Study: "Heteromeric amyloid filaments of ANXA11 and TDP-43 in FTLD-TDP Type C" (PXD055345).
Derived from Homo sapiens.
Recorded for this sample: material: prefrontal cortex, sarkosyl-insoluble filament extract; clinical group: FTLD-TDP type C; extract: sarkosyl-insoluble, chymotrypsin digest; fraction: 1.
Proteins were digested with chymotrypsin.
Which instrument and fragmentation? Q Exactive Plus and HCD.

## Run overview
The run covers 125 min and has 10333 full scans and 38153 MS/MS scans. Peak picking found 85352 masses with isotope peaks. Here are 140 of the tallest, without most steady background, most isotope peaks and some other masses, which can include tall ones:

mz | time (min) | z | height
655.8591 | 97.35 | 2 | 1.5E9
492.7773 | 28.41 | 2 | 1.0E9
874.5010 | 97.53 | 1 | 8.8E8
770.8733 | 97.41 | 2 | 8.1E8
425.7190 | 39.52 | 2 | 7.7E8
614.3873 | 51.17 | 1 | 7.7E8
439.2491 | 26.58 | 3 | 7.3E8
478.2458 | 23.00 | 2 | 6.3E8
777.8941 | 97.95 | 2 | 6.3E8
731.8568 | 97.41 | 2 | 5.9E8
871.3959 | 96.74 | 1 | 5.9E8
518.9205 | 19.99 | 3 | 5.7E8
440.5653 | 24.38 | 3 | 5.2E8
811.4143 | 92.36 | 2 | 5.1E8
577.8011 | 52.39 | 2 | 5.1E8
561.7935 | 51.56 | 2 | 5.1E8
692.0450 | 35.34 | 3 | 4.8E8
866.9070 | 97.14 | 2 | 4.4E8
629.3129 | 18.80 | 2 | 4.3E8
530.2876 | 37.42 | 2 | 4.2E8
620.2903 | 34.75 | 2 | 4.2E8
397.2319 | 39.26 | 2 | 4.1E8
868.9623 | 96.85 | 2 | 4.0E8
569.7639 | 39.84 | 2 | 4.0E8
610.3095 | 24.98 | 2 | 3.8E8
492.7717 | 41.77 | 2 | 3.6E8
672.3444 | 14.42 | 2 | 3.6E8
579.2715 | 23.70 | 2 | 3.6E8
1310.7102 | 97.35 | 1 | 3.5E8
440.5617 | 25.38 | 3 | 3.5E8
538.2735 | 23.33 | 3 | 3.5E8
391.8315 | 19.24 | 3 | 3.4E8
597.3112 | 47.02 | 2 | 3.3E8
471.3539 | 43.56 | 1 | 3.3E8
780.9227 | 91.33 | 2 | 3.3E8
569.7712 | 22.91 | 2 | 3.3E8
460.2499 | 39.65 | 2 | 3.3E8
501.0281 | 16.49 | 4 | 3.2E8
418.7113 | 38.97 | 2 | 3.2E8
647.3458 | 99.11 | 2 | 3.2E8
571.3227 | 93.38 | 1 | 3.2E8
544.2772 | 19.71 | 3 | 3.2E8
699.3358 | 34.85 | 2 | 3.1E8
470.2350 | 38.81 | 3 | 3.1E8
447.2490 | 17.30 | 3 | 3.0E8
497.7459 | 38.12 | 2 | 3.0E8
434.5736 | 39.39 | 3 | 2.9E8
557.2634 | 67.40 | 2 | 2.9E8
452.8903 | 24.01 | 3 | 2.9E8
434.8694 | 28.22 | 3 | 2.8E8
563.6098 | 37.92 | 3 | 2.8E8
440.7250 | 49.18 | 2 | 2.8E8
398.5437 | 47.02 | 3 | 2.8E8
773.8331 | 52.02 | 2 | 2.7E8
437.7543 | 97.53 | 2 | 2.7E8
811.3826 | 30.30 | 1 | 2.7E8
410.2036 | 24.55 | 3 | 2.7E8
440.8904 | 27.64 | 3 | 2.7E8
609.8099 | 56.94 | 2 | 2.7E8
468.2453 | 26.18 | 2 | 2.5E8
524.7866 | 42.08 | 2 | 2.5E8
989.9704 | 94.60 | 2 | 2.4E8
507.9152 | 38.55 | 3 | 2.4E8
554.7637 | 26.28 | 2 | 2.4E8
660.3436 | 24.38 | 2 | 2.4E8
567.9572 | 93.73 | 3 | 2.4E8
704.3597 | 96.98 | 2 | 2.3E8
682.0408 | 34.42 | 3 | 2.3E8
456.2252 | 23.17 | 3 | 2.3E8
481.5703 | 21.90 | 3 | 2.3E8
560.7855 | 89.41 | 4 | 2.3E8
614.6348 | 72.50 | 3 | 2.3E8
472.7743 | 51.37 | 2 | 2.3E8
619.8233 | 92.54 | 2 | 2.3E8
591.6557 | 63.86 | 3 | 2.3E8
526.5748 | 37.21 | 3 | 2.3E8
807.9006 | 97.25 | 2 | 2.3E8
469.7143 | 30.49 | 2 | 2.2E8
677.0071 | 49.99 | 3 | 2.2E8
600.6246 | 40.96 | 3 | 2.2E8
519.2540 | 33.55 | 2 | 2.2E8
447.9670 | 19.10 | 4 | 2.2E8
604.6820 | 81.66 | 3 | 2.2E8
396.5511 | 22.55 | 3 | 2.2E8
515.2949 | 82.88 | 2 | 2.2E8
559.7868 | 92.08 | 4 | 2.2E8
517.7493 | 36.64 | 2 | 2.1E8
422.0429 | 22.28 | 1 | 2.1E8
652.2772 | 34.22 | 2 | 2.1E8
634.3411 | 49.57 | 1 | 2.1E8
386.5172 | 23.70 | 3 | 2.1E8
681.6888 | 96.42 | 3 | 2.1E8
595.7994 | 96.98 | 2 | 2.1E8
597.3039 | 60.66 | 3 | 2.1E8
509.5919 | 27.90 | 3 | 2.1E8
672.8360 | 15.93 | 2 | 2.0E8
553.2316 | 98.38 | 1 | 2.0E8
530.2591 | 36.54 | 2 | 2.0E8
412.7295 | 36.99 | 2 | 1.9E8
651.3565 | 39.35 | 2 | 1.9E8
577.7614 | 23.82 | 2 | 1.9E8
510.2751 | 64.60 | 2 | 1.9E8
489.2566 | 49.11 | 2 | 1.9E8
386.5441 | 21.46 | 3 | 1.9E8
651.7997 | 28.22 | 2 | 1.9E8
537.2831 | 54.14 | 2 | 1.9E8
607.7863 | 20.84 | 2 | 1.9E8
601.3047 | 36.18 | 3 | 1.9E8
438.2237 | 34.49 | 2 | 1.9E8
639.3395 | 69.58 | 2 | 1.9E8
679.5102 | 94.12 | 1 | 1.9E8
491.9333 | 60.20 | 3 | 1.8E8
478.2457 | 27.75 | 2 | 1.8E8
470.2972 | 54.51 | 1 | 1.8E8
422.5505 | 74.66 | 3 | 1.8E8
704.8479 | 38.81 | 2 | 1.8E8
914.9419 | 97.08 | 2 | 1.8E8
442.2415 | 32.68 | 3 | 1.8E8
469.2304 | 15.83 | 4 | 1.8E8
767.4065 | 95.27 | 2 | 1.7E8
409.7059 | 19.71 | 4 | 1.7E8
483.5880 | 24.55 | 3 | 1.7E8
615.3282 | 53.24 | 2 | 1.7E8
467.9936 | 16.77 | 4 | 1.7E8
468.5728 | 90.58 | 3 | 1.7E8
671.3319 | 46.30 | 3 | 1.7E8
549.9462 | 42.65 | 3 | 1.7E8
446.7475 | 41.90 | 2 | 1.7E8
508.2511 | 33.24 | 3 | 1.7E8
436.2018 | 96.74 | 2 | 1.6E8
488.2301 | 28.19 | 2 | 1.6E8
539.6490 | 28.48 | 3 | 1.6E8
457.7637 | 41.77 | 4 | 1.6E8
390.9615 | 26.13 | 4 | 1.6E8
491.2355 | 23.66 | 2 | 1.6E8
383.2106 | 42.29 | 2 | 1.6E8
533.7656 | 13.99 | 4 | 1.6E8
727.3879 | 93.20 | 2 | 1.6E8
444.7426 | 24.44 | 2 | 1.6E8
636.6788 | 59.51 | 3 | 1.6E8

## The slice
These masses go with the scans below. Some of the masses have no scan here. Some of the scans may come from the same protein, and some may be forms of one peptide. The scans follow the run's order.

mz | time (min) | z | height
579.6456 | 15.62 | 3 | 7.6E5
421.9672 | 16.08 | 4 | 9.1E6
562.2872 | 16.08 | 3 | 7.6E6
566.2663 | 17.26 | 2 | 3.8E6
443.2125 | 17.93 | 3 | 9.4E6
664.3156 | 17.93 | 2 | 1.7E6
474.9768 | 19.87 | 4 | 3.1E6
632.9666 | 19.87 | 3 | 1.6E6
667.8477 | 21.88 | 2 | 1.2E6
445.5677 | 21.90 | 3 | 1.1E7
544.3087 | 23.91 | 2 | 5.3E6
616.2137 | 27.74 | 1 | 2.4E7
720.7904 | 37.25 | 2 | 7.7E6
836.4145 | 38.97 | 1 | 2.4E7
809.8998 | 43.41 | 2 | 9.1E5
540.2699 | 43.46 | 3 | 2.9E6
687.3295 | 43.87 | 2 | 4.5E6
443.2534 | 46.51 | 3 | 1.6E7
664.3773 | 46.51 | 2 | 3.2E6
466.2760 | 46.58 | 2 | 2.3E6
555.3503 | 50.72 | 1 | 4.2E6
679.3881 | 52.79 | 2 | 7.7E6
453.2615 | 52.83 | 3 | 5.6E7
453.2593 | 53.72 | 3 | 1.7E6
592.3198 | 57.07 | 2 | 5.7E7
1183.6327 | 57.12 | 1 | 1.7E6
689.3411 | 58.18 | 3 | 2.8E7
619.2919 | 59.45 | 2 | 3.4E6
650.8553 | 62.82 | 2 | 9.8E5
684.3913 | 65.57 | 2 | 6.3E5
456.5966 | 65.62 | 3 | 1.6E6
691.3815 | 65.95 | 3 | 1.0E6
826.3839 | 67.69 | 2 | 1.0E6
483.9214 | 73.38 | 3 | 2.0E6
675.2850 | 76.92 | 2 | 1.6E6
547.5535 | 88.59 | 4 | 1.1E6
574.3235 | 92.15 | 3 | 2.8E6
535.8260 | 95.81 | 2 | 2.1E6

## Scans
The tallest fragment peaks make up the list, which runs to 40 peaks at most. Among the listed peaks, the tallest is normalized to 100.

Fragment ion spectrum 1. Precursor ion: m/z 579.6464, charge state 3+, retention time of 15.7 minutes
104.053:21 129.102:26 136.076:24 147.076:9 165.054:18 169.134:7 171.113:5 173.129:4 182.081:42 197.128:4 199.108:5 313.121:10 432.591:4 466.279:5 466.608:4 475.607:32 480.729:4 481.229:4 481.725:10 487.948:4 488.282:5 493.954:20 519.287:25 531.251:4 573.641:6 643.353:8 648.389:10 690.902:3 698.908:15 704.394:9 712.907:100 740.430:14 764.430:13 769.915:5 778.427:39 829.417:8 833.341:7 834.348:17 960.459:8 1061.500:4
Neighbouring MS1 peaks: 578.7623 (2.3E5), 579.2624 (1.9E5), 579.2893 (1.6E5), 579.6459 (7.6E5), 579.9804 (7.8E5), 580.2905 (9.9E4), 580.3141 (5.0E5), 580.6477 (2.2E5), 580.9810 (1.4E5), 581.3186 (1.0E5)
Labelled peaks: {"y1": 182.081, "y2": 313.121, "b13^2+": 648.389, "b14^2+": 712.907, "b15^2+": 778.427, "b14-NH3^2+": 704.394, "b15-NH3^2+": 769.915, "precursor-H2O^3+": 573.641, "immonium M": 104.053, "immonium Y": 136.076}
Candidate: VNRGKAGVKRSAAEMY
Match confidence: low, 60%
Protein: Heterogeneous nuclear ribonucleoproteins C1/C2 (HNRNPC, P07910), if the peptide is right

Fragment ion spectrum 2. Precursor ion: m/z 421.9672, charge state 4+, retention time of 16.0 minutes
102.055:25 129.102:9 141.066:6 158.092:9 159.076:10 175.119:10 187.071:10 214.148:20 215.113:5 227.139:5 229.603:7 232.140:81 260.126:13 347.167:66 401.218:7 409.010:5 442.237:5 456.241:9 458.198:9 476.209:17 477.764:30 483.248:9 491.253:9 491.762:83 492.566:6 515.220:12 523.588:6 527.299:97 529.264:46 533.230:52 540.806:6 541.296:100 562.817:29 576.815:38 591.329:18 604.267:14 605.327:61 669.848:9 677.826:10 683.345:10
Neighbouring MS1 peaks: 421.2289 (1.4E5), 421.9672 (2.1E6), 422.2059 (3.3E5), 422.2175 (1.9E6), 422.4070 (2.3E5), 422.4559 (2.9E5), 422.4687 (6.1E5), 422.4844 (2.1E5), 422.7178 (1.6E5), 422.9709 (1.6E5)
Labelled peaks: {"y1": 175.119, "y2": 232.140, "y3": 347.167, "y4": 476.209, "y5": 533.230, "y6": 604.267, "y14^3+": 491.253, "y15^3+": 529.264, "b8^2+": 456.241, "b9^2+": 491.762, "b10^2+": 541.296, "b11^2+": 576.815, "b12^2+": 605.327, "b13^2+": 669.848, "y1-NH3": 158.092, "y2-NH3": 215.113, "y4-H2O": 458.198, "y4-H2O^2+": 229.603, "y5-H2O": 515.220, "b9-NH3^2+": 483.248, "GE-CO internal": 159.076, "GE internal": 187.071, "immonium E": 102.055}
Candidate: VNERNARAAVAGEDGR
Match confidence: very high, 99%
Protein: Heterogeneous nuclear ribonucleoproteins C1/C2 (HNRNPC, P07910)

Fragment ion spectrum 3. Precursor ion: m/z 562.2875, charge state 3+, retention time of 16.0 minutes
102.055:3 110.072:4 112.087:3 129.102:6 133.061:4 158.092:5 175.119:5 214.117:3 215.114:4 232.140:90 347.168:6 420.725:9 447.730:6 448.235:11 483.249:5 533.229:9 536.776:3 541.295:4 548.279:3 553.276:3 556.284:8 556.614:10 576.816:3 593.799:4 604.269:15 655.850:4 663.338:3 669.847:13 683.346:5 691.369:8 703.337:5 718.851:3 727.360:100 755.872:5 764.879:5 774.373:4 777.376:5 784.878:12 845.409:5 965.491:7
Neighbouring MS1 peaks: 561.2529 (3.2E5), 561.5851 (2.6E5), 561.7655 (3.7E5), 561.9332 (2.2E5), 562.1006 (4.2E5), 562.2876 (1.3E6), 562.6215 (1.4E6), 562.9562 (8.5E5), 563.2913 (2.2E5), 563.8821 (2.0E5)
Same neutral mass as scan 2, at another charge and at about the same time. Shared peaks include that scan's b10^2+, b11^2+, b13^2+, y1, y2, y3, y5 and y6.
Labelled peaks: {"y1": 175.119, "y2": 232.140, "y3": 347.168, "y5": 533.229, "y6": 604.269, "y7": 703.337, "y8": 774.373, "y9": 845.409, "y11^2+": 536.776, "y12^2+": 593.799, "y13^3+": 448.235, "b2": 214.117, "b7^2+": 420.725, "b10^2+": 541.295, "b11^2+": 576.816, "b13^2+": 669.847, "b14^2+": 727.360, "b15^2+": 755.872, "y1-NH3": 158.092, "y2-NH3": 215.114, "y13-NH3^2+": 663.338, "y15-NH3^2+": 784.878, "b8-NH3^2+": 447.730, "b9-NH3": 965.491, "b9-NH3^2+": 483.249, "b14-NH3^2+": 718.851, "precursor-H2O^3+": 556.284, "precursor-NH3^3+": 556.614, "immonium E": 102.055, "immonium R-NH3": 112.087}
Candidate: VNERNARAAVAGEDGR
Match confidence: very high, 99%
Protein: Heterogeneous nuclear ribonucleoproteins C1/C2 (HNRNPC, P07910)

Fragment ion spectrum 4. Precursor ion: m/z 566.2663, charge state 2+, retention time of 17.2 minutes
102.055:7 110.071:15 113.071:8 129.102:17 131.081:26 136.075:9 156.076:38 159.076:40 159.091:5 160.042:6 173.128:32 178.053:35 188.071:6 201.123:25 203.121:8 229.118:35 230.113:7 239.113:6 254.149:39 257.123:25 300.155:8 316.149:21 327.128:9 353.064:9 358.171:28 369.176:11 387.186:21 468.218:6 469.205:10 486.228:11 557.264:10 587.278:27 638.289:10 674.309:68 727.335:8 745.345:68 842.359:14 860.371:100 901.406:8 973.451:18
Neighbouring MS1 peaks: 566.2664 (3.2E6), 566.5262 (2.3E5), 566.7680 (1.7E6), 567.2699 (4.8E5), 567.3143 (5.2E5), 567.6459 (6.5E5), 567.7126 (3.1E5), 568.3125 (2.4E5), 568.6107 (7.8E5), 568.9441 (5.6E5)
Labelled peaks: {"y1": 156.076, "y2": 257.123, "y3": 358.171, "y4": 486.228, "y5": 587.278, "y6": 674.309, "y7": 745.345, "y8": 860.371, "y9": 973.451, "b2": 159.076, "b4": 387.186, "y2-H2O": 239.113, "y4-H2O": 468.218, "y4-NH3": 469.205, "y7-H2O": 727.335, "y8-H2O": 842.359, "b3-H2O": 254.149, "b4-H2O": 369.176, "a2": 131.081, "precursor-H2O^2+": 557.264, "SL-CO internal": 173.128, "SL internal": 201.123, "LD internal": 229.118, "TQ internal": 230.113, "LDA internal": 300.155, "SLD internal": 316.149, "immonium H": 110.071}
Candidate: ASLDASTQTTH
Match confidence: very high, 99%
Protein: Poly(rC)-binding protein 1 (PCBP1, Q15365)

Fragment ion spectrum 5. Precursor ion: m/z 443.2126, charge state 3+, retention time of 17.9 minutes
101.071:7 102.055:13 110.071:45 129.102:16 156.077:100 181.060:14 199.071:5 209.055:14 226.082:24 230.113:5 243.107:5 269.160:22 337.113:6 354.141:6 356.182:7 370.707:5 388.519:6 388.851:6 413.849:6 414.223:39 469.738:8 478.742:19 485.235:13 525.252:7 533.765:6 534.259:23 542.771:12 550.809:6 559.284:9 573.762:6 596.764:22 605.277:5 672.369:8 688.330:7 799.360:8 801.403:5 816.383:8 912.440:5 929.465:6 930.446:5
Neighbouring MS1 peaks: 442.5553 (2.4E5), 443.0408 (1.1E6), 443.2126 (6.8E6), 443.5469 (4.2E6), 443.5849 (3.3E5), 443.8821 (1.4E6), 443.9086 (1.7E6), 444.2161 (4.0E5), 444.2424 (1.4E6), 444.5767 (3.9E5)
Labelled peaks: {"y1": 156.077, "y2": 269.160, "y4": 485.235, "y6^2+": 370.707, "y7^2+": 414.223, "y8^2+": 478.742, "y9^2+": 542.771, "y8-H2O^2+": 469.738, "y9-H2O^2+": 533.765, "y9-NH3^2+": 534.259, "b2-H2O": 226.082, "b3-H2O": 354.141, "a1": 102.055, "NQ internal": 243.107, "immonium Q": 101.071, "immonium H": 110.071}
Candidate: ENQESRVSEIH
Match confidence: very high, 99%
Protein: Rho GTPase-activating protein 26 (ARHGAP26, Q9UNA1)

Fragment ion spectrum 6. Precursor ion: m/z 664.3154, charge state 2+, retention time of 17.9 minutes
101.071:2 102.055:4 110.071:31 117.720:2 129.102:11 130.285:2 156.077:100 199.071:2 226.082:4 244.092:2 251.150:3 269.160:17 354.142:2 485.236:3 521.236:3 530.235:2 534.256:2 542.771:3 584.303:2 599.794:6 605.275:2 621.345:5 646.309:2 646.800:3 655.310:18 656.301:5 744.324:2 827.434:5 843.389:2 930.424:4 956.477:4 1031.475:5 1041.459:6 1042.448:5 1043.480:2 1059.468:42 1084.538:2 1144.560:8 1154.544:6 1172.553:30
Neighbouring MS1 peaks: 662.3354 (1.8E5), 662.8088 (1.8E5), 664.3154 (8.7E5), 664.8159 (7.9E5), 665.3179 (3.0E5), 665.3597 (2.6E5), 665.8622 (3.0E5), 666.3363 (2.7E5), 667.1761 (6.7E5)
The same neutral mass as scan 5, in a different charge state and at about the same time. Shared peaks include that scan's y1, y2, y4 and y9^2+.
Labelled peaks: {"y1": 156.077, "y2": 269.160, "y4": 485.236, "y5": 584.303, "y7": 827.434, "y8": 956.477, "y9": 1084.538, "y9^2+": 542.771, "y10^2+": 599.794, "b2": 244.092, "b6": 744.324, "b7": 843.389, "b8": 930.424, "b9": 1059.468, "b9^2+": 530.235, "b10": 1172.553, "y2-H2O": 251.150, "y9-NH3^2+": 534.256, "b2-H2O": 226.082, "b3-H2O": 354.142, "b9-H2O": 1041.459, "b9-NH3": 1042.448, "b9-H2O^2+": 521.236, "b10-H2O": 1154.544, "a1": 102.055, "a9": 1031.475, "a10": 1144.560, "precursor-H2O^2+": 655.310, "immonium Q": 101.071, "immonium H": 110.071}
Candidate: ENQESRVSEIH
Match confidence: very high, 99%
Protein: Rho GTPase-activating protein 26 (ARHGAP26, Q9UNA1)

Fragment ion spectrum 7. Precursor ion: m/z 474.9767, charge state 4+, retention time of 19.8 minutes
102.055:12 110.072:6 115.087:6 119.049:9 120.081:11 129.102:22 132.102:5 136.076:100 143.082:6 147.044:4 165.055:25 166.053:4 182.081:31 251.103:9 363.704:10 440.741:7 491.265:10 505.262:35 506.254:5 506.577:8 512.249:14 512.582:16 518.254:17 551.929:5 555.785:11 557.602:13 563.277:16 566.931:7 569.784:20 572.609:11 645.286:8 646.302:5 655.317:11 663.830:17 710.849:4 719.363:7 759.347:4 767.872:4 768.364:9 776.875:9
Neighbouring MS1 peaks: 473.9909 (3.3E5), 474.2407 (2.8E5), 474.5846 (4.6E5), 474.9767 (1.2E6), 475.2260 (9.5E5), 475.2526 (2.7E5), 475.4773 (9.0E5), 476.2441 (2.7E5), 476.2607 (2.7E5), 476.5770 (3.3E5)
Labelled peaks: {"y1": 182.081, "y5": 645.286, "b6^2+": 363.704, "b8^2+": 440.741, "b9^2+": 505.262, "b10^2+": 569.784, "b12^2+": 655.317, "b13^2+": 719.363, "b14^2+": 776.875, "b14^3+": 518.254, "b15^3+": 572.609, "b13-NH3^2+": 710.849, "b14-H2O^2+": 767.872, "b14-NH3^2+": 768.364, "immonium E": 102.055, "immonium Y": 136.076}
Candidate: TTRNPRPGEENGKDYY
Match confidence: very high, 99%
Protein: Guanylate kinase (GUK1, Q16774)

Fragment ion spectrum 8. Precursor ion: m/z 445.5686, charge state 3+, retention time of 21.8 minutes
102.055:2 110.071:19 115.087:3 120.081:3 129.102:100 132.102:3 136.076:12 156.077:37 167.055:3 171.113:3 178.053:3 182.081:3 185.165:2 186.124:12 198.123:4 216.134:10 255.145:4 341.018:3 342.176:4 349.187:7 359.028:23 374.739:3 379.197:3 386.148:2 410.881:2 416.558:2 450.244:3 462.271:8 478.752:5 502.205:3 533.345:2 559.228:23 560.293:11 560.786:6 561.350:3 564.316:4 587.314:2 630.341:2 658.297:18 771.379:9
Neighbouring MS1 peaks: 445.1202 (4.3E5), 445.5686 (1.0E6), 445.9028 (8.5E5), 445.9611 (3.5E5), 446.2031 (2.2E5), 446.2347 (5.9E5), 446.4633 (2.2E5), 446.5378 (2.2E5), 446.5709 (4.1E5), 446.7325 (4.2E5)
Labelled peaks: {"y1": 156.077, "y2": 255.145, "y3": 342.176, "y4": 502.205, "y5": 559.228, "y6": 658.297, "y7": 771.379, "y8^2+": 450.244, "y9^2+": 478.752, "y11^3+": 416.558, "b2": 216.134, "b3": 379.197, "b5": 564.316, "b2-H2O": 198.123, "GK internal": 186.124, "KYG internal": 349.187, "YGKI internal": 462.271, "immonium H": 110.071, "immonium Y": 136.076}
Candidate: SKYGKIVGC[Carbamidomethyl]SVH
Match confidence: very high, 99%
Protein: Heterogeneous nuclear ribonucleoproteins C1/C2 (HNRNPC, P07910) (or a close relative)

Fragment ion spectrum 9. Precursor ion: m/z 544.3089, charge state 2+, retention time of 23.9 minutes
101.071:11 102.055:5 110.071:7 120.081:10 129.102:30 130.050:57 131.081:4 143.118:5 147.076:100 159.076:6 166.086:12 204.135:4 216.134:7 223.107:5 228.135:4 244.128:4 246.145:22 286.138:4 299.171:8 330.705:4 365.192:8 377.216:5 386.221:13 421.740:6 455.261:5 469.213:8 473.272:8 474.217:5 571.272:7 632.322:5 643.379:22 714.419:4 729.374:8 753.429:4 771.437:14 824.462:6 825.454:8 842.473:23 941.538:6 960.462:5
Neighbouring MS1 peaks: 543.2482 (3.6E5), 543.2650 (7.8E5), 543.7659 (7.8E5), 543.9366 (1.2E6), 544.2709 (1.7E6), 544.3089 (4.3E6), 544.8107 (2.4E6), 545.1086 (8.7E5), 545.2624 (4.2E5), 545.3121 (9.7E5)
Labelled peaks: {"y1": 147.076, "y2": 246.145, "y7": 714.419, "b2": 159.076, "b5": 473.272, "b7": 643.379, "b8": 771.437, "b8^2+": 386.221, "b9": 842.473, "b9^2+": 421.740, "b10": 941.538, "y1-NH3": 130.050, "y3-H2O": 299.171, "b5-H2O": 455.261, "b5-H2O^2+": 228.135, "b8-H2O": 753.429, "b8-H2O^2+": 377.216, "b9-H2O": 824.462, "b9-NH3": 825.454, "a2": 131.081, "SK internal": 216.134, "immonium Q": 101.071}
Candidate: GTSKVAVQAVQ
Match confidence: very high, 99%
Protein: Guanylate kinase (GUK1, Q16774)

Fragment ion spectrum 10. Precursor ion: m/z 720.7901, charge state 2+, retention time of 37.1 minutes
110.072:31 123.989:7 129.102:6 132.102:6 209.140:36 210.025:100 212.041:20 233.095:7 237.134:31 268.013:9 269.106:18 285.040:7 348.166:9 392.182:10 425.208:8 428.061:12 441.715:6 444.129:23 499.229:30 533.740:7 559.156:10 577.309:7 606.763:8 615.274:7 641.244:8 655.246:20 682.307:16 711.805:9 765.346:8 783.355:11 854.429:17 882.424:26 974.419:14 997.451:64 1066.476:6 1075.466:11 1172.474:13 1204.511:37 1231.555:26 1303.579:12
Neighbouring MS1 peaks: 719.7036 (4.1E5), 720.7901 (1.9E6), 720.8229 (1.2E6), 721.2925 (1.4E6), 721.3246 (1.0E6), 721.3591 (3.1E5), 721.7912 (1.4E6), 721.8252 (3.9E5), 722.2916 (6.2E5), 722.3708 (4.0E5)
Labelled peaks: -
Candidate: not identified

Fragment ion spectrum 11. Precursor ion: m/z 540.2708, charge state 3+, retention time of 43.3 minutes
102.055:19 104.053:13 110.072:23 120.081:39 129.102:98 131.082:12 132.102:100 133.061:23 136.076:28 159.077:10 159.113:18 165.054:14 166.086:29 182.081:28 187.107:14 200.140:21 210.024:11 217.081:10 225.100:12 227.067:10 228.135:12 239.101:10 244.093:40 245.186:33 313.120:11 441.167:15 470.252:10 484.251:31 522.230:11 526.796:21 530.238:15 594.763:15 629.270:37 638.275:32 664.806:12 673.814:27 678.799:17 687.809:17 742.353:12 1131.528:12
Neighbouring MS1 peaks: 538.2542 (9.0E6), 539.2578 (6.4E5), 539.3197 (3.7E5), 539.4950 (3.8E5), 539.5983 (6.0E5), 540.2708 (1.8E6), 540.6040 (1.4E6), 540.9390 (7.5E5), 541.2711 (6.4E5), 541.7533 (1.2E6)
Labelled peaks: {"y1": 132.102, "y2": 245.186, "b2": 244.093, "b11^2+": 530.238, "b12^2+": 594.763, "b13^2+": 638.275, "b14^2+": 687.809, "b2-NH3": 227.067, "b13-H2O^2+": 629.270, "b14-H2O^2+": 678.799, "immonium E": 102.055}
Candidate: DQKSGGKGGEDESVIL
Match confidence: high, 90%
Protein: Rho GTPase-activating protein 26 (ARHGAP26, Q9UNA1)

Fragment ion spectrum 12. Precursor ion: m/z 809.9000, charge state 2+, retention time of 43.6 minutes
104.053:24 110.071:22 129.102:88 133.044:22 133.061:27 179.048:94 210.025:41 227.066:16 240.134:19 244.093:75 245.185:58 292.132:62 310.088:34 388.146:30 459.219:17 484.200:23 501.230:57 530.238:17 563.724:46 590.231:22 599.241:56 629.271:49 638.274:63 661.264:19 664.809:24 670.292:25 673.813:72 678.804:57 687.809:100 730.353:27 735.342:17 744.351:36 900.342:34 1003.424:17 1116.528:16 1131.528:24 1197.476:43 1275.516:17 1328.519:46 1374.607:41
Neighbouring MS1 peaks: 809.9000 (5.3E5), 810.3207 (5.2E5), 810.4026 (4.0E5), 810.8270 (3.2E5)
The same neutral mass as scan 11, in a different charge state and at about the same time. Shared peaks include that scan's b2, b11^2+, b13^2+, b14^2+ and y2.
Labelled peaks: {"y2": 245.185, "b2": 244.093, "b4": 459.219, "b11^2+": 530.238, "b13^2+": 638.274, "b14": 1374.607, "b14^2+": 687.809, "b15^2+": 744.351, "b2-NH3": 227.066, "b13-H2O^2+": 629.271, "b14-H2O^2+": 678.804, "b15-H2O^2+": 735.342}
Candidate: DQKSGGKGGEDESVIL
Match confidence: high, 90%
Protein: Rho GTPase-activating protein 26 (ARHGAP26, Q9UNA1)

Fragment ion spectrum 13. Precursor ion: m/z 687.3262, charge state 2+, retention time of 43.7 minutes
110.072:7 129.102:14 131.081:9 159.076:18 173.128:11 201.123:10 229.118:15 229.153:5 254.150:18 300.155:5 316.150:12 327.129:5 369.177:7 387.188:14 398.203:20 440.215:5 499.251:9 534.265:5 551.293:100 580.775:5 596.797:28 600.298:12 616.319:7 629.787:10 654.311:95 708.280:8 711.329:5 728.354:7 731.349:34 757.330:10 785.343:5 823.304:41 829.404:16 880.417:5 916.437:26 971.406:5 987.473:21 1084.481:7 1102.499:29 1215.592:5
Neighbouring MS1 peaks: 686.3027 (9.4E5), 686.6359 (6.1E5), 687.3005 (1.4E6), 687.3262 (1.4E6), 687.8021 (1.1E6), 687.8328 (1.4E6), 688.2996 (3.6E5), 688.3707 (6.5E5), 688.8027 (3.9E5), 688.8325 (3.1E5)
Compared with scan 4, the neutral mass is about 242.12 Da heavier. The peaks in common include that scan's b2 and b4. Moved by the same mass: scan 4's y1 to 398.203 (y3 here), y2 to 499.251 (y4 here), y3 to 600.298 (y5 here), y4 to 728.354 (y6 here), y5 to 829.404 (y7 here).
Labelled peaks: {"y3": 398.203, "y4": 499.251, "y5": 600.298, "y6": 728.354, "y7": 829.404, "y8": 916.437, "y9": 987.473, "y10": 1102.499, "y11": 1215.592, "b2": 159.076, "b4": 387.188, "y6-NH3": 711.329, "y10-H2O": 1084.481, "b3-H2O": 254.150, "b4-H2O": 369.177, "b5-H2O": 440.215, "b8-NH3": 757.330, "a2": 131.081, "LDA internal": 300.155, "SLD internal": 316.150, "immonium H": 110.072}
Candidate: ASLDASTQTTHEL
Match confidence: high, 90%
Protein: Poly(rC)-binding protein 1 (PCBP1, Q15365)

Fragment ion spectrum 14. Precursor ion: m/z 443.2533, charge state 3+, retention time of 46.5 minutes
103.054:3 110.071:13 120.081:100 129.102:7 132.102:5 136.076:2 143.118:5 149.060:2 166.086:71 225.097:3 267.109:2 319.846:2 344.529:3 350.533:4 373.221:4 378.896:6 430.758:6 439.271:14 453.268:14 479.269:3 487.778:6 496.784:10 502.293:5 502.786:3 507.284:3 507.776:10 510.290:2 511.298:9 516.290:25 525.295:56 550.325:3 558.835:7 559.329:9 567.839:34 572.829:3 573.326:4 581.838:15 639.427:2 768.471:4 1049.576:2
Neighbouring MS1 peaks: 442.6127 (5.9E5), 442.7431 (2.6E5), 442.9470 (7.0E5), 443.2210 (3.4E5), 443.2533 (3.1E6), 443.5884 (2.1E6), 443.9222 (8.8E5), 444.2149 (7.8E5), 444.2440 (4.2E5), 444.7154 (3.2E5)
Labelled peaks: {"y1": 166.086, "b5": 639.427, "b6": 768.471, "b7^2+": 453.268, "b8^2+": 496.784, "b9": 1049.576, "b9^2+": 525.295, "b10^2+": 581.838, "b8-H2O^2+": 487.778, "b9-H2O^2+": 516.290, "b10-H2O^2+": 572.829, "b10-NH3^2+": 573.326, "HS internal": 225.097, "EH internal": 267.109, "immonium H": 110.071, "immonium F": 120.081}
Candidate: KRLLQEHSGIF
Match confidence: very high, 99%
Protein: Guanylate kinase (GUK1, Q16774)

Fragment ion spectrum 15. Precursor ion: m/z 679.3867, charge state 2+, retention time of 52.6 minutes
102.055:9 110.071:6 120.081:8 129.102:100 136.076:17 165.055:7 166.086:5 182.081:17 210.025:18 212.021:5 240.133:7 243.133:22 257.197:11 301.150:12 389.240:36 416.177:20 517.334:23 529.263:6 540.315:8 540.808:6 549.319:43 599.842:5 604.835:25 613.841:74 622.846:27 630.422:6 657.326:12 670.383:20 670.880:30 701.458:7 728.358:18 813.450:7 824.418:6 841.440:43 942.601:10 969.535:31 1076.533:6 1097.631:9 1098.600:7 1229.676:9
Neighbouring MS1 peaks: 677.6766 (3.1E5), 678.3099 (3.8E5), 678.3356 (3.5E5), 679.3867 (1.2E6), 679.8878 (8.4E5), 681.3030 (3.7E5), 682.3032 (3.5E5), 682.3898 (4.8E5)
Labelled peaks: {"y3": 389.240, "y4": 517.334, "y5": 630.422, "y6": 701.458, "y8": 942.601, "y11": 1229.676, "b3": 301.150, "b4": 416.177, "b5": 529.263, "b6": 657.326, "b7": 728.358, "b8": 841.440, "b9": 969.535, "b10": 1097.631, "b10^2+": 549.319, "b11^2+": 613.841, "y2-H2O": 243.133, "b8-NH3": 824.418, "b10-H2O^2+": 540.315, "b10-NH3^2+": 540.808, "b11-H2O^2+": 604.835, "a8": 813.450, "precursor-H2O^2+": 670.383, "precursor-NH3^2+": 670.880, "KK internal": 257.197, "immonium E": 102.055}
Candidate: KGDDLQAIKKEL
Match confidence: very high, 99%
Protein: Heterogeneous nuclear ribonucleoproteins C1/C2 (HNRNPC, P07910)

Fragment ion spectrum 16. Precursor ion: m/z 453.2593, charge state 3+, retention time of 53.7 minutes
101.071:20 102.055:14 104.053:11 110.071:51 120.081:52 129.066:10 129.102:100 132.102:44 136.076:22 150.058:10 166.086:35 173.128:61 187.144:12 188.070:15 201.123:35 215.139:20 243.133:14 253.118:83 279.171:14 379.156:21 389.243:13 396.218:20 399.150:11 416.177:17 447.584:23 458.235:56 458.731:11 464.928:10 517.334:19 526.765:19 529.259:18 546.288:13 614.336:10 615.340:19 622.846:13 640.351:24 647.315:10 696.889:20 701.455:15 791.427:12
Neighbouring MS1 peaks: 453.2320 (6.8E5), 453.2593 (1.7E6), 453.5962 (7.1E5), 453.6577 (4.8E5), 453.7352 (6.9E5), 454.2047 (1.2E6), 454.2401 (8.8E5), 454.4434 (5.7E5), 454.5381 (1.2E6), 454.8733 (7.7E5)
The same neutral mass as scan 15, at another charge. The peaks in common include scan 15's b4, b5, y3, y4 and y6.
Labelled peaks: {"y1": 132.102, "y3": 389.243, "y4": 517.334, "y6": 701.455, "y11^2+": 615.340, "b4": 416.177, "b5": 529.259, "y2-H2O": 243.133, "b4-NH3": 399.150, "precursor-NH3^3+": 447.584, "immonium Q": 101.071, "immonium E": 102.055}
Candidate: KGDDLQAIKKEL
Match confidence: very high, 99%
Protein: Heterogeneous nuclear ribonucleoproteins C1/C2 (HNRNPC, P07910)

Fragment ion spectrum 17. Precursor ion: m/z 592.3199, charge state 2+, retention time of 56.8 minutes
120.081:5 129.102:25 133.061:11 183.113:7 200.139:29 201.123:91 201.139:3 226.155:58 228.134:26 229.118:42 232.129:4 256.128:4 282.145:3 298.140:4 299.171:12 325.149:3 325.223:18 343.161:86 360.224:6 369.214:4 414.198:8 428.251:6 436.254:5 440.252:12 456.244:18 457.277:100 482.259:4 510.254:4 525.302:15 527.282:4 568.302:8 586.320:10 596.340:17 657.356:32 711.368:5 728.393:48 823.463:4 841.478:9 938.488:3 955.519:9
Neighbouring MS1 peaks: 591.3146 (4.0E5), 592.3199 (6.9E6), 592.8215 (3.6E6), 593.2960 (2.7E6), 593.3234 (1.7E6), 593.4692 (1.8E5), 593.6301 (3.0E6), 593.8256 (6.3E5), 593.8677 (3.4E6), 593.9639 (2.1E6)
Labelled peaks: {"y1": 133.061, "y2": 232.129, "y3": 360.224, "y4": 457.277, "y5": 586.320, "y6": 657.356, "y7": 728.393, "y8": 841.478, "y9": 955.519, "b2": 229.118, "b3": 343.161, "b4": 456.244, "b5": 527.282, "y4-NH3": 440.252, "y7-NH3": 711.368, "y8-H2O": 823.463, "y9-NH3": 938.488, "b3-H2O": 325.149, "b5-NH3": 510.254, "a2": 201.123, "a4": 428.251, "IN-CO internal": 200.139, "PK internal": 226.155, "IN internal": 228.134, "AEP internal": 298.140, "NLA internal": 299.171, "PKV internal": 325.223}
Candidate: DINLAAEPKVN
Match confidence: very high, 99%
Protein: Heterogeneous nuclear ribonucleoproteins C1/C2 (HNRNPC, P07910) (or a close relative)

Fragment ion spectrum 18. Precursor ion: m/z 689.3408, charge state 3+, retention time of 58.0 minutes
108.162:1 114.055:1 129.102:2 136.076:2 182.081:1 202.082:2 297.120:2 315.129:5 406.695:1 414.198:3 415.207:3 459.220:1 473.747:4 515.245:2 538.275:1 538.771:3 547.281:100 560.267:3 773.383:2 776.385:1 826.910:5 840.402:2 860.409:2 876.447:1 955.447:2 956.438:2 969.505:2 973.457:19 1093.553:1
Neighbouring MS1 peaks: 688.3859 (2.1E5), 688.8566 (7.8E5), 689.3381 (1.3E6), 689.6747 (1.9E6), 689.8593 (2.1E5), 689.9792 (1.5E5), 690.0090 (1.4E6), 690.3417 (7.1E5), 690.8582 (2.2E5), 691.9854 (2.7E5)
Labelled peaks: {"y7": 840.402, "y9": 1093.553, "y9^2+": 547.281, "y13^2+": 776.385, "y14^2+": 826.910, "y15^2+": 876.447, "b1": 114.055, "b3": 315.129, "b4": 414.198, "b5": 515.245, "b9": 973.457, "y9-H2O^2+": 538.275, "y9-NH3^2+": 538.771, "b3-H2O": 297.120, "b9-H2O": 955.447, "b9-NH3": 956.438, "SN internal": 202.082, "NKTD internal": 459.220}
Candidate: [Acetyl]-ASNVTNKTDPRSMNSRVF
Match confidence: high, 90%
Protein: Heterogeneous nuclear ribonucleoproteins C1/C2 (HNRNPC, P07910)

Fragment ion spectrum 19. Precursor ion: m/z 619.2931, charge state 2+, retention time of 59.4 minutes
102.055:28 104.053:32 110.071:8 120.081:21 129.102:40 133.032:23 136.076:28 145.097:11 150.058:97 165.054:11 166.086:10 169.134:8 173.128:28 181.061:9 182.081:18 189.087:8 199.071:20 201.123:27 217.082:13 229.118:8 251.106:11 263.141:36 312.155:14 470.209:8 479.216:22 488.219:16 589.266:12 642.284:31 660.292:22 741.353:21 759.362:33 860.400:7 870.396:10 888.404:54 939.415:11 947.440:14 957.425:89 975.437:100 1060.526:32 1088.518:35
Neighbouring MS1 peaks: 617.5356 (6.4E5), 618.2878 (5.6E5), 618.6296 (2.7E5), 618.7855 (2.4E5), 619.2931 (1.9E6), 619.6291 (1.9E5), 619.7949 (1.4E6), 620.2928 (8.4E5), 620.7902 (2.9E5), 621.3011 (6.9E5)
Labelled peaks: {"y1": 150.058, "y2": 263.141, "y4": 479.216, "b6": 660.292, "b7": 759.362, "b8": 888.404, "b9": 975.437, "b9^2+": 488.219, "b10": 1088.518, "b6-H2O": 642.284, "b7-H2O": 741.353, "b8-H2O": 870.396, "b9-H2O": 957.425, "a1": 102.055, "a9": 947.440, "a10": 1060.526, "SL-CO internal": 173.128, "SE-CO internal": 189.087, "SE-H2O internal": 199.071, "SL internal": 201.123, "SE internal": 217.082, "EV internal": 229.118, "immonium M": 104.053}
Candidate: EGTRSEVESLM
Match confidence: high, 90%
Protein: Rho GTPase-activating protein 26 (ARHGAP26, Q9UNA1)

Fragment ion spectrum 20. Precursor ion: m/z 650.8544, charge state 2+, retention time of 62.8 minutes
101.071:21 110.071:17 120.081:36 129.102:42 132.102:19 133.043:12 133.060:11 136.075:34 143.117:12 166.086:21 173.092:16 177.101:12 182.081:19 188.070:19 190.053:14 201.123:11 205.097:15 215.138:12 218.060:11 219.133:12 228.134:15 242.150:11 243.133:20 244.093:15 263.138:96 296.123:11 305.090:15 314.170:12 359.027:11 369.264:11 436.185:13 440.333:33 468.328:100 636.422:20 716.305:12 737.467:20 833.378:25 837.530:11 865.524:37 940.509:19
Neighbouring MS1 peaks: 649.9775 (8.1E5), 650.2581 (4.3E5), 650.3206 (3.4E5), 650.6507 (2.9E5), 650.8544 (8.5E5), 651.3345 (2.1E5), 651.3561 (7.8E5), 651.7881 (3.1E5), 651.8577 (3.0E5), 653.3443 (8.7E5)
Labelled peaks: {"y1": 132.102, "y2": 219.133, "y4": 436.185, "y8": 833.378, "b3": 369.264, "b4": 468.328, "b6": 636.422, "b7": 737.467, "b8": 865.524, "y2-H2O": 201.123, "a4": 440.333, "a8": 837.530, "C[Carbamidomethyl]GS internal": 305.090, "immonium Q": 101.071, "immonium C(cam)": 133.043}
Candidate: RLVVPATQC[Carbamidomethyl]GSL
Match confidence: very high, 99%
Protein: Poly(rC)-binding protein 1 (PCBP1, Q15365)

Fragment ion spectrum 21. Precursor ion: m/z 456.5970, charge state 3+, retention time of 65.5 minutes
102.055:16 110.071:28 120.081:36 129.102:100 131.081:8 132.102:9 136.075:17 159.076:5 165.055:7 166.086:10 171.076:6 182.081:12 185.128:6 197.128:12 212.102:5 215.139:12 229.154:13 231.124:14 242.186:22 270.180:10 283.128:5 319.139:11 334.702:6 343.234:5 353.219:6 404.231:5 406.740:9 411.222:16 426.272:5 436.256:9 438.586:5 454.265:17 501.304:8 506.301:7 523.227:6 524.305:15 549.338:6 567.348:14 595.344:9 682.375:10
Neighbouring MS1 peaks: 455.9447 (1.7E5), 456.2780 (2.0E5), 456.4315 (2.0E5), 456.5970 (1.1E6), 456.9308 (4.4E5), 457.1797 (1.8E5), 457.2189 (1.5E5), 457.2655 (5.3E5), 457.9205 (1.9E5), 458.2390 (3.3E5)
Labelled peaks: {"y1": 182.081, "y2": 283.128, "y3": 411.222, "y4": 524.305, "y5": 595.344, "y6": 682.375, "y4-H2O": 506.301, "b3-H2O": 353.219, "b4-H2O": 454.265, "b5-H2O": 567.348, "b6-H2O^2+": 334.702, "a1": 102.055, "a2": 215.139, "a3": 343.234, "immonium Y": 136.075}
Candidate: EIKTITSALKTY
Match confidence: very high, 99%
Protein: Rho GTPase-activating protein 26 (ARHGAP26, Q9UNA1)

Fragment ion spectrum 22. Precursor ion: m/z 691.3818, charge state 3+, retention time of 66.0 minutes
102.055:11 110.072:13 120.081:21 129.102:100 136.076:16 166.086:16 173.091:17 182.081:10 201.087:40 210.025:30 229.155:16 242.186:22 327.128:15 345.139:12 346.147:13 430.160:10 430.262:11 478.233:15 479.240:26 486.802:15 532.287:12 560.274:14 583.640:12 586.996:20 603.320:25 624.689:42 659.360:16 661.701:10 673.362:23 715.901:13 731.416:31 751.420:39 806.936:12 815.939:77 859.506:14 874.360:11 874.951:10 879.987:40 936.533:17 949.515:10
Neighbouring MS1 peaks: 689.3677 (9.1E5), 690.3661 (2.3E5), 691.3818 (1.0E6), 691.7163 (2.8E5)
Labelled peaks: {"y5": 532.287, "y6": 603.320, "y7": 731.416, "y8": 859.506, "y8^2+": 430.262, "y9^2+": 486.802, "y12^2+": 659.360, "y13^2+": 715.901, "y14^2+": 751.420, "y15^2+": 815.939, "y16^2+": 879.987, "y16^3+": 586.996, "y17^2+": 936.533, "y17^3+": 624.689, "b2": 201.087, "y15-H2O^2+": 806.936, "a2": 173.091, "LK internal": 242.186, "immonium E": 102.055}
Candidate: AELKEALSEEIKKAQRTGA
Match confidence: very high, 99%
Protein: Guanylate kinase (GUK1, Q16774)

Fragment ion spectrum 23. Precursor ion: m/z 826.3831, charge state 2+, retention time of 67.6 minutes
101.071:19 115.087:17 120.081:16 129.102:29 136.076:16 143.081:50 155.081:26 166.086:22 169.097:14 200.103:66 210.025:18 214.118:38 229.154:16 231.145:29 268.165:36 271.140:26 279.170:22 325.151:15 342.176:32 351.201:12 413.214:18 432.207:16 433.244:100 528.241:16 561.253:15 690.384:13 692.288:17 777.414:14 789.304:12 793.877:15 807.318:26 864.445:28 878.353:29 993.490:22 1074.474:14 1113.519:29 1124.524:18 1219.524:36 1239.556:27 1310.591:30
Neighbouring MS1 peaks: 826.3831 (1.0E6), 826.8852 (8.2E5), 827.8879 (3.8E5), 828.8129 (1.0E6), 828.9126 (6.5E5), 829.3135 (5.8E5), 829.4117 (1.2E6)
Labelled peaks: {"y1": 166.086, "y2": 279.170, "y4": 433.244, "y6": 690.384, "y7": 777.414, "y8": 864.445, "y9": 993.490, "y10": 1124.524, "y11": 1239.556, "y12": 1310.591, "b2": 143.081, "b3": 214.118, "b4": 342.176, "b5": 413.214, "b6": 528.241, "b12": 1219.524, "b4-NH3": 325.151, "a2": 115.087, "PG internal": 155.081, "AQ internal": 200.103, "PGL internal": 268.165, "AAQ internal": 271.140, "ESSK internal": 432.207, "immonium Q": 101.071, "immonium F": 120.081}
Candidate: AAAQADMESSKEPGLF
Match confidence: very high, 99%
Protein: Guanylate kinase (GUK1, Q16774)

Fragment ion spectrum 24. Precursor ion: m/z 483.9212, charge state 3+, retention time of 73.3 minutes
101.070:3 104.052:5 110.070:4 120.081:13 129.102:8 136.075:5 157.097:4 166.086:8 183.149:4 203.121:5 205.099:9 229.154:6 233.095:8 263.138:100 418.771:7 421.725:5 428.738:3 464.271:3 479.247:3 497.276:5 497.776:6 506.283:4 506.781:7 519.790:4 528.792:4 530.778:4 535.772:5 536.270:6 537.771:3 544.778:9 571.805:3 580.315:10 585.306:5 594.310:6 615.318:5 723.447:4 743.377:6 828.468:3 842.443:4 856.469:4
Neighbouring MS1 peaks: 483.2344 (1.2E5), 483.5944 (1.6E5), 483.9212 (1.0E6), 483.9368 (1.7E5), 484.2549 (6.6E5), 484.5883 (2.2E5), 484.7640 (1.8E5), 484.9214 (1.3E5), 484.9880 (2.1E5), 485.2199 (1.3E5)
Labelled peaks: {"y1": 166.086, "y2": 263.138, "b5": 615.318, "b6": 743.377, "b7": 856.469, "b7^2+": 428.738, "b9^2+": 544.778, "b10^2+": 594.310, "b9-H2O^2+": 535.772, "b9-NH3^2+": 536.270, "b10-H2O^2+": 585.306, "a1": 101.070, "a7": 828.468, "TM-CO internal": 205.099, "TM internal": 233.095, "immonium M": 104.052, "immonium F": 120.081}
Candidate: QRDSKQITMVPF
Match confidence: very high, 99%
Protein: Rho GTPase-activating protein 26 (ARHGAP26, Q9UNA1)

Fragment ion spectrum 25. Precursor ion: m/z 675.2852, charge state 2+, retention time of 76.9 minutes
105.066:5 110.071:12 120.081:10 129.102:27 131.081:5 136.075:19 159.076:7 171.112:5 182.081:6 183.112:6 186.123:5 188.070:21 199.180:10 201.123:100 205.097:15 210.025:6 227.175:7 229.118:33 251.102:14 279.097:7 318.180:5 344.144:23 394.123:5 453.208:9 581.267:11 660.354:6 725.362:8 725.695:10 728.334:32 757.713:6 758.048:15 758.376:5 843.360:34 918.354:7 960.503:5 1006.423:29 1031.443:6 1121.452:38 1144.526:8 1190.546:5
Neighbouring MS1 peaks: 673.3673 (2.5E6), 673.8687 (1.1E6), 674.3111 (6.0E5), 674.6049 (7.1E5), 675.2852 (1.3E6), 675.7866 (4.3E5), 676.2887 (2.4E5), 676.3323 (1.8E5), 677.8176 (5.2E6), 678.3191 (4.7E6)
Labelled peaks: {"y1": 182.081, "y3": 453.208, "y4": 581.267, "y5": 728.334, "y6": 843.360, "y7": 1006.423, "y8": 1121.452, "b2": 229.118, "b3": 344.144, "y2-H2O": 279.097, "a2": 201.123, "DYD internal": 394.123, "immonium F": 120.081, "immonium Y": 136.075}
Candidate: DLDYDFQRDY
Match confidence: very high, 99%
Protein: Heterogeneous nuclear ribonucleoproteins C1/C2 (HNRNPC, P07910)

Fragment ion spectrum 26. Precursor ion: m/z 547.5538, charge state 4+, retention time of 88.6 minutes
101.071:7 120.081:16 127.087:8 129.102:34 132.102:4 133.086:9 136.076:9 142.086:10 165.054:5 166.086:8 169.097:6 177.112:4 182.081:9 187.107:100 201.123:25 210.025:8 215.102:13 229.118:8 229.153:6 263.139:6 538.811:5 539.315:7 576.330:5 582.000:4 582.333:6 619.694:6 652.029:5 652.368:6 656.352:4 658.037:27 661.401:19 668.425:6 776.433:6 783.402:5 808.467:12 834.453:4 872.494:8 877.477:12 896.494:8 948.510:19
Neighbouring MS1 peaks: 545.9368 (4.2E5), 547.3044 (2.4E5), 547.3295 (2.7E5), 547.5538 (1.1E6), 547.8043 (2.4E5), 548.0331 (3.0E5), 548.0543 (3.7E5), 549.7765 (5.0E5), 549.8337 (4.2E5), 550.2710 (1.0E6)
Labelled peaks: {"y1": 182.081, "y5": 661.401, "y6": 776.433, "y7": 877.477, "y8": 948.510, "y9^2+": 538.811, "y11^2+": 652.368, "y14^2+": 808.467, "y14^3+": 539.315, "y15^2+": 872.494, "y15^3+": 582.000, "y16^3+": 619.694, "y17^3+": 658.037, "b2": 215.102, "a2": 187.107, "DL-CO internal": 201.123, "DL internal": 229.118, "immonium Q": 101.071, "immonium Y": 136.076, "y15^3+ 13C": 582.333}
Candidate: DVDLQGVRNIKATDLRPIY selected as M+1
Match confidence: very high, 99%
Protein: Guanylate kinase (GUK1, Q16774)

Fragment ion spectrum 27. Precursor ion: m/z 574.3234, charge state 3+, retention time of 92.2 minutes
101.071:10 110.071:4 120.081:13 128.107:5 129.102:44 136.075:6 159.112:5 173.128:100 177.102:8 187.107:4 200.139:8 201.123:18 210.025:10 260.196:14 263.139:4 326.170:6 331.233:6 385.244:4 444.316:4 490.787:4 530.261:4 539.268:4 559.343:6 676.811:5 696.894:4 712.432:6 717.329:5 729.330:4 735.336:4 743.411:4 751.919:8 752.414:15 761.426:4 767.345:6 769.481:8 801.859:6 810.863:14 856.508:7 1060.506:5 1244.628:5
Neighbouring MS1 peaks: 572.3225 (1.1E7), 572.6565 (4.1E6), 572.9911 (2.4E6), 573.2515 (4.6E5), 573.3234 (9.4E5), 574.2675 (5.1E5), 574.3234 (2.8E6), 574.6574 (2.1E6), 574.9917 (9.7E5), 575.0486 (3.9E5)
Labelled peaks: {"y2": 260.196, "y3": 331.233, "y4": 444.316, "y5": 559.343, "y7": 769.481, "y7^2+": 385.244, "y8": 856.508, "y13^2+": 696.894, "b2": 201.123, "y14-H2O^2+": 751.919, "y14-NH3^2+": 752.414, "b7-NH3": 735.336, "a2": 173.128, "AK internal": 200.139, "PLD internal": 326.170, "immonium Q": 101.071, "immonium H": 110.071}
Candidate: SIQGQHTISPLDLAKL
Match confidence: very high, 99%
Protein: Poly(rC)-binding protein 1 (PCBP1, Q15365)

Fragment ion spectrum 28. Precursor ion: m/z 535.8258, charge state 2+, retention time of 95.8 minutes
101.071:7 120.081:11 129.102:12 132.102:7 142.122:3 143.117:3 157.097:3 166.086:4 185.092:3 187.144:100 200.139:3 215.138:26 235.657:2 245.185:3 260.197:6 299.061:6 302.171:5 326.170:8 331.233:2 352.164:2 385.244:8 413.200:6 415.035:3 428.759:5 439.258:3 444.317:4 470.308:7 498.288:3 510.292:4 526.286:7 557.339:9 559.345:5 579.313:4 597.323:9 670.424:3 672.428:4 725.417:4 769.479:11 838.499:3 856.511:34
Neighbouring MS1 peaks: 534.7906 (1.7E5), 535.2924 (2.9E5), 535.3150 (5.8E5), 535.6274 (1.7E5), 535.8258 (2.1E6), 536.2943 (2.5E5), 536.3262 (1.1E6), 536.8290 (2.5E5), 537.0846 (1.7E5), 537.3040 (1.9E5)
Compared with scan 27, this peptide measures about 650.31 Da lighter. Recurring here: that scan's y2, y3, y4, y5, y7, y7^2+ and y8.
Labelled peaks: {"y1": 132.102, "y2": 260.197, "y3": 331.233, "y4": 444.317, "y5": 559.345, "y6": 672.428, "y7": 769.479, "y7^2+": 385.244, "y8": 856.511, "y8^2+": 428.759, "b2": 215.138, "b3": 302.171, "y8-H2O": 838.499, "a2": 187.144, "SP-CO internal": 157.097, "SP internal": 185.092, "AK internal": 200.139, "PLD internal": 326.170, "SPLD internal": 413.200, "PLDL internal": 439.258, "PLDLA internal": 510.292}
Candidate: TISPLDLAKL
Match confidence: very high, 99%
Protein: Poly(rC)-binding protein 1 (PCBP1, Q15365)

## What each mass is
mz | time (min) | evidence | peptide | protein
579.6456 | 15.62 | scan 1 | VNRGKAGVKRSAAEMY (uncertain) | HNRNPC, if the peptide is right
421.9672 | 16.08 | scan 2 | VNERNARAAVAGEDGR | HNRNPC
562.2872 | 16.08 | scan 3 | VNERNARAAVAGEDGR | HNRNPC
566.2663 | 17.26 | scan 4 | ASLDASTQTTH | PCBP1
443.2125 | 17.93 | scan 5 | ENQESRVSEIH | ARHGAP26
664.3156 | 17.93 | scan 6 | ENQESRVSEIH | ARHGAP26
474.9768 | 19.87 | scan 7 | TTRNPRPGEENGKDYY | GUK1
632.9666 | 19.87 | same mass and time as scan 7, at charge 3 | TTRNPRPGEENGKDYY | GUK1
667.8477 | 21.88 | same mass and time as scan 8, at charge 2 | SKYGKIVGC[Carbamidomethyl]SVH | HNRNPC (or a close relative)
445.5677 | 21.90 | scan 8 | SKYGKIVGC[Carbamidomethyl]SVH | HNRNPC (or a close relative)
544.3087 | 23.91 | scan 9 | GTSKVAVQAVQ | GUK1
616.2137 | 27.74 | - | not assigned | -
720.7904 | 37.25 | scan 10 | not assigned | -
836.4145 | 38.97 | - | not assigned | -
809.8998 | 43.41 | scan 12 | DQKSGGKGGEDESVIL | ARHGAP26
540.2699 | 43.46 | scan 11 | DQKSGGKGGEDESVIL | ARHGAP26
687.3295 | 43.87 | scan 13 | ASLDASTQTTHEL | PCBP1
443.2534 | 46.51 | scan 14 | KRLLQEHSGIF | GUK1
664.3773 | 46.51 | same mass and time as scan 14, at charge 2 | KRLLQEHSGIF | GUK1
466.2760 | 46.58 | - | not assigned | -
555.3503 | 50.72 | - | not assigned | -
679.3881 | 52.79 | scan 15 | KGDDLQAIKKEL | HNRNPC
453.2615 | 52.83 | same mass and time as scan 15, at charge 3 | KGDDLQAIKKEL | HNRNPC
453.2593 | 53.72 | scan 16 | KGDDLQAIKKEL | HNRNPC
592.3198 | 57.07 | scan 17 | DINLAAEPKVN | HNRNPC (or a close relative)
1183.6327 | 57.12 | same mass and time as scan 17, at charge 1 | DINLAAEPKVN | HNRNPC (or a close relative)
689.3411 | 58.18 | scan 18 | [Acetyl]-ASNVTNKTDPRSMNSRVF | HNRNPC
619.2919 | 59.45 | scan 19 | EGTRSEVESLM | ARHGAP26
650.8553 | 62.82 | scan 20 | RLVVPATQC[Carbamidomethyl]GSL | PCBP1
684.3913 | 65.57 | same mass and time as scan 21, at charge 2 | EIKTITSALKTY | ARHGAP26
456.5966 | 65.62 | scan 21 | EIKTITSALKTY | ARHGAP26
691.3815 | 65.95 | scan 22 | AELKEALSEEIKKAQRTGA | GUK1
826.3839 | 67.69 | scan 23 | AAAQADMESSKEPGLF | GUK1
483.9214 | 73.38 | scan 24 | QRDSKQITMVPF | ARHGAP26
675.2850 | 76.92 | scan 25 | DLDYDFQRDY | HNRNPC
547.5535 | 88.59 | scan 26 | DVDLQGVRNIKATDLRPIY selected as M+1 | GUK1
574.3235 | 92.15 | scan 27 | SIQGQHTISPLDLAKL | PCBP1
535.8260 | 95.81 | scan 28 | TISPLDLAKL | PCBP1

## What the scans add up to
- Scans 2, 3, 8, 15, 16, 17, 18 and 25: 6 peptides of Heterogeneous nuclear ribonucleoproteins C1/C2 (HNRNPC, P07910). These scans cover residues 2-19, 38-49, 58-73, 81-91, 123-132 and 189-200 of its 306 residues. 2 of the peptides could also come from a close relative. Scan 1 may belong here too.
- Scans 4, 13, 20, 27 and 28: 5 peptides of Poly(rC)-binding protein 1 (PCBP1, Q15365). These scans cover residues 101-112, 223-238 and 272-284 of its 356 residues.
- Scans 5, 6, 11, 12, 19, 21 and 24: 5 peptides of Rho GTPase-activating protein 26 (ARHGAP26, Q9UNA1). These scans cover residues 240-250, 292-319, 445-456 and 480-490 of its 814 residues.
- Scans 7, 9, 14, 22, 23 and 26: 6 peptides of Guanylate kinase (GUK1, Q16774). These scans cover residues 22-32, 39-54, 82-92, 101-119, 150-165 and 179-197 of its 197 residues.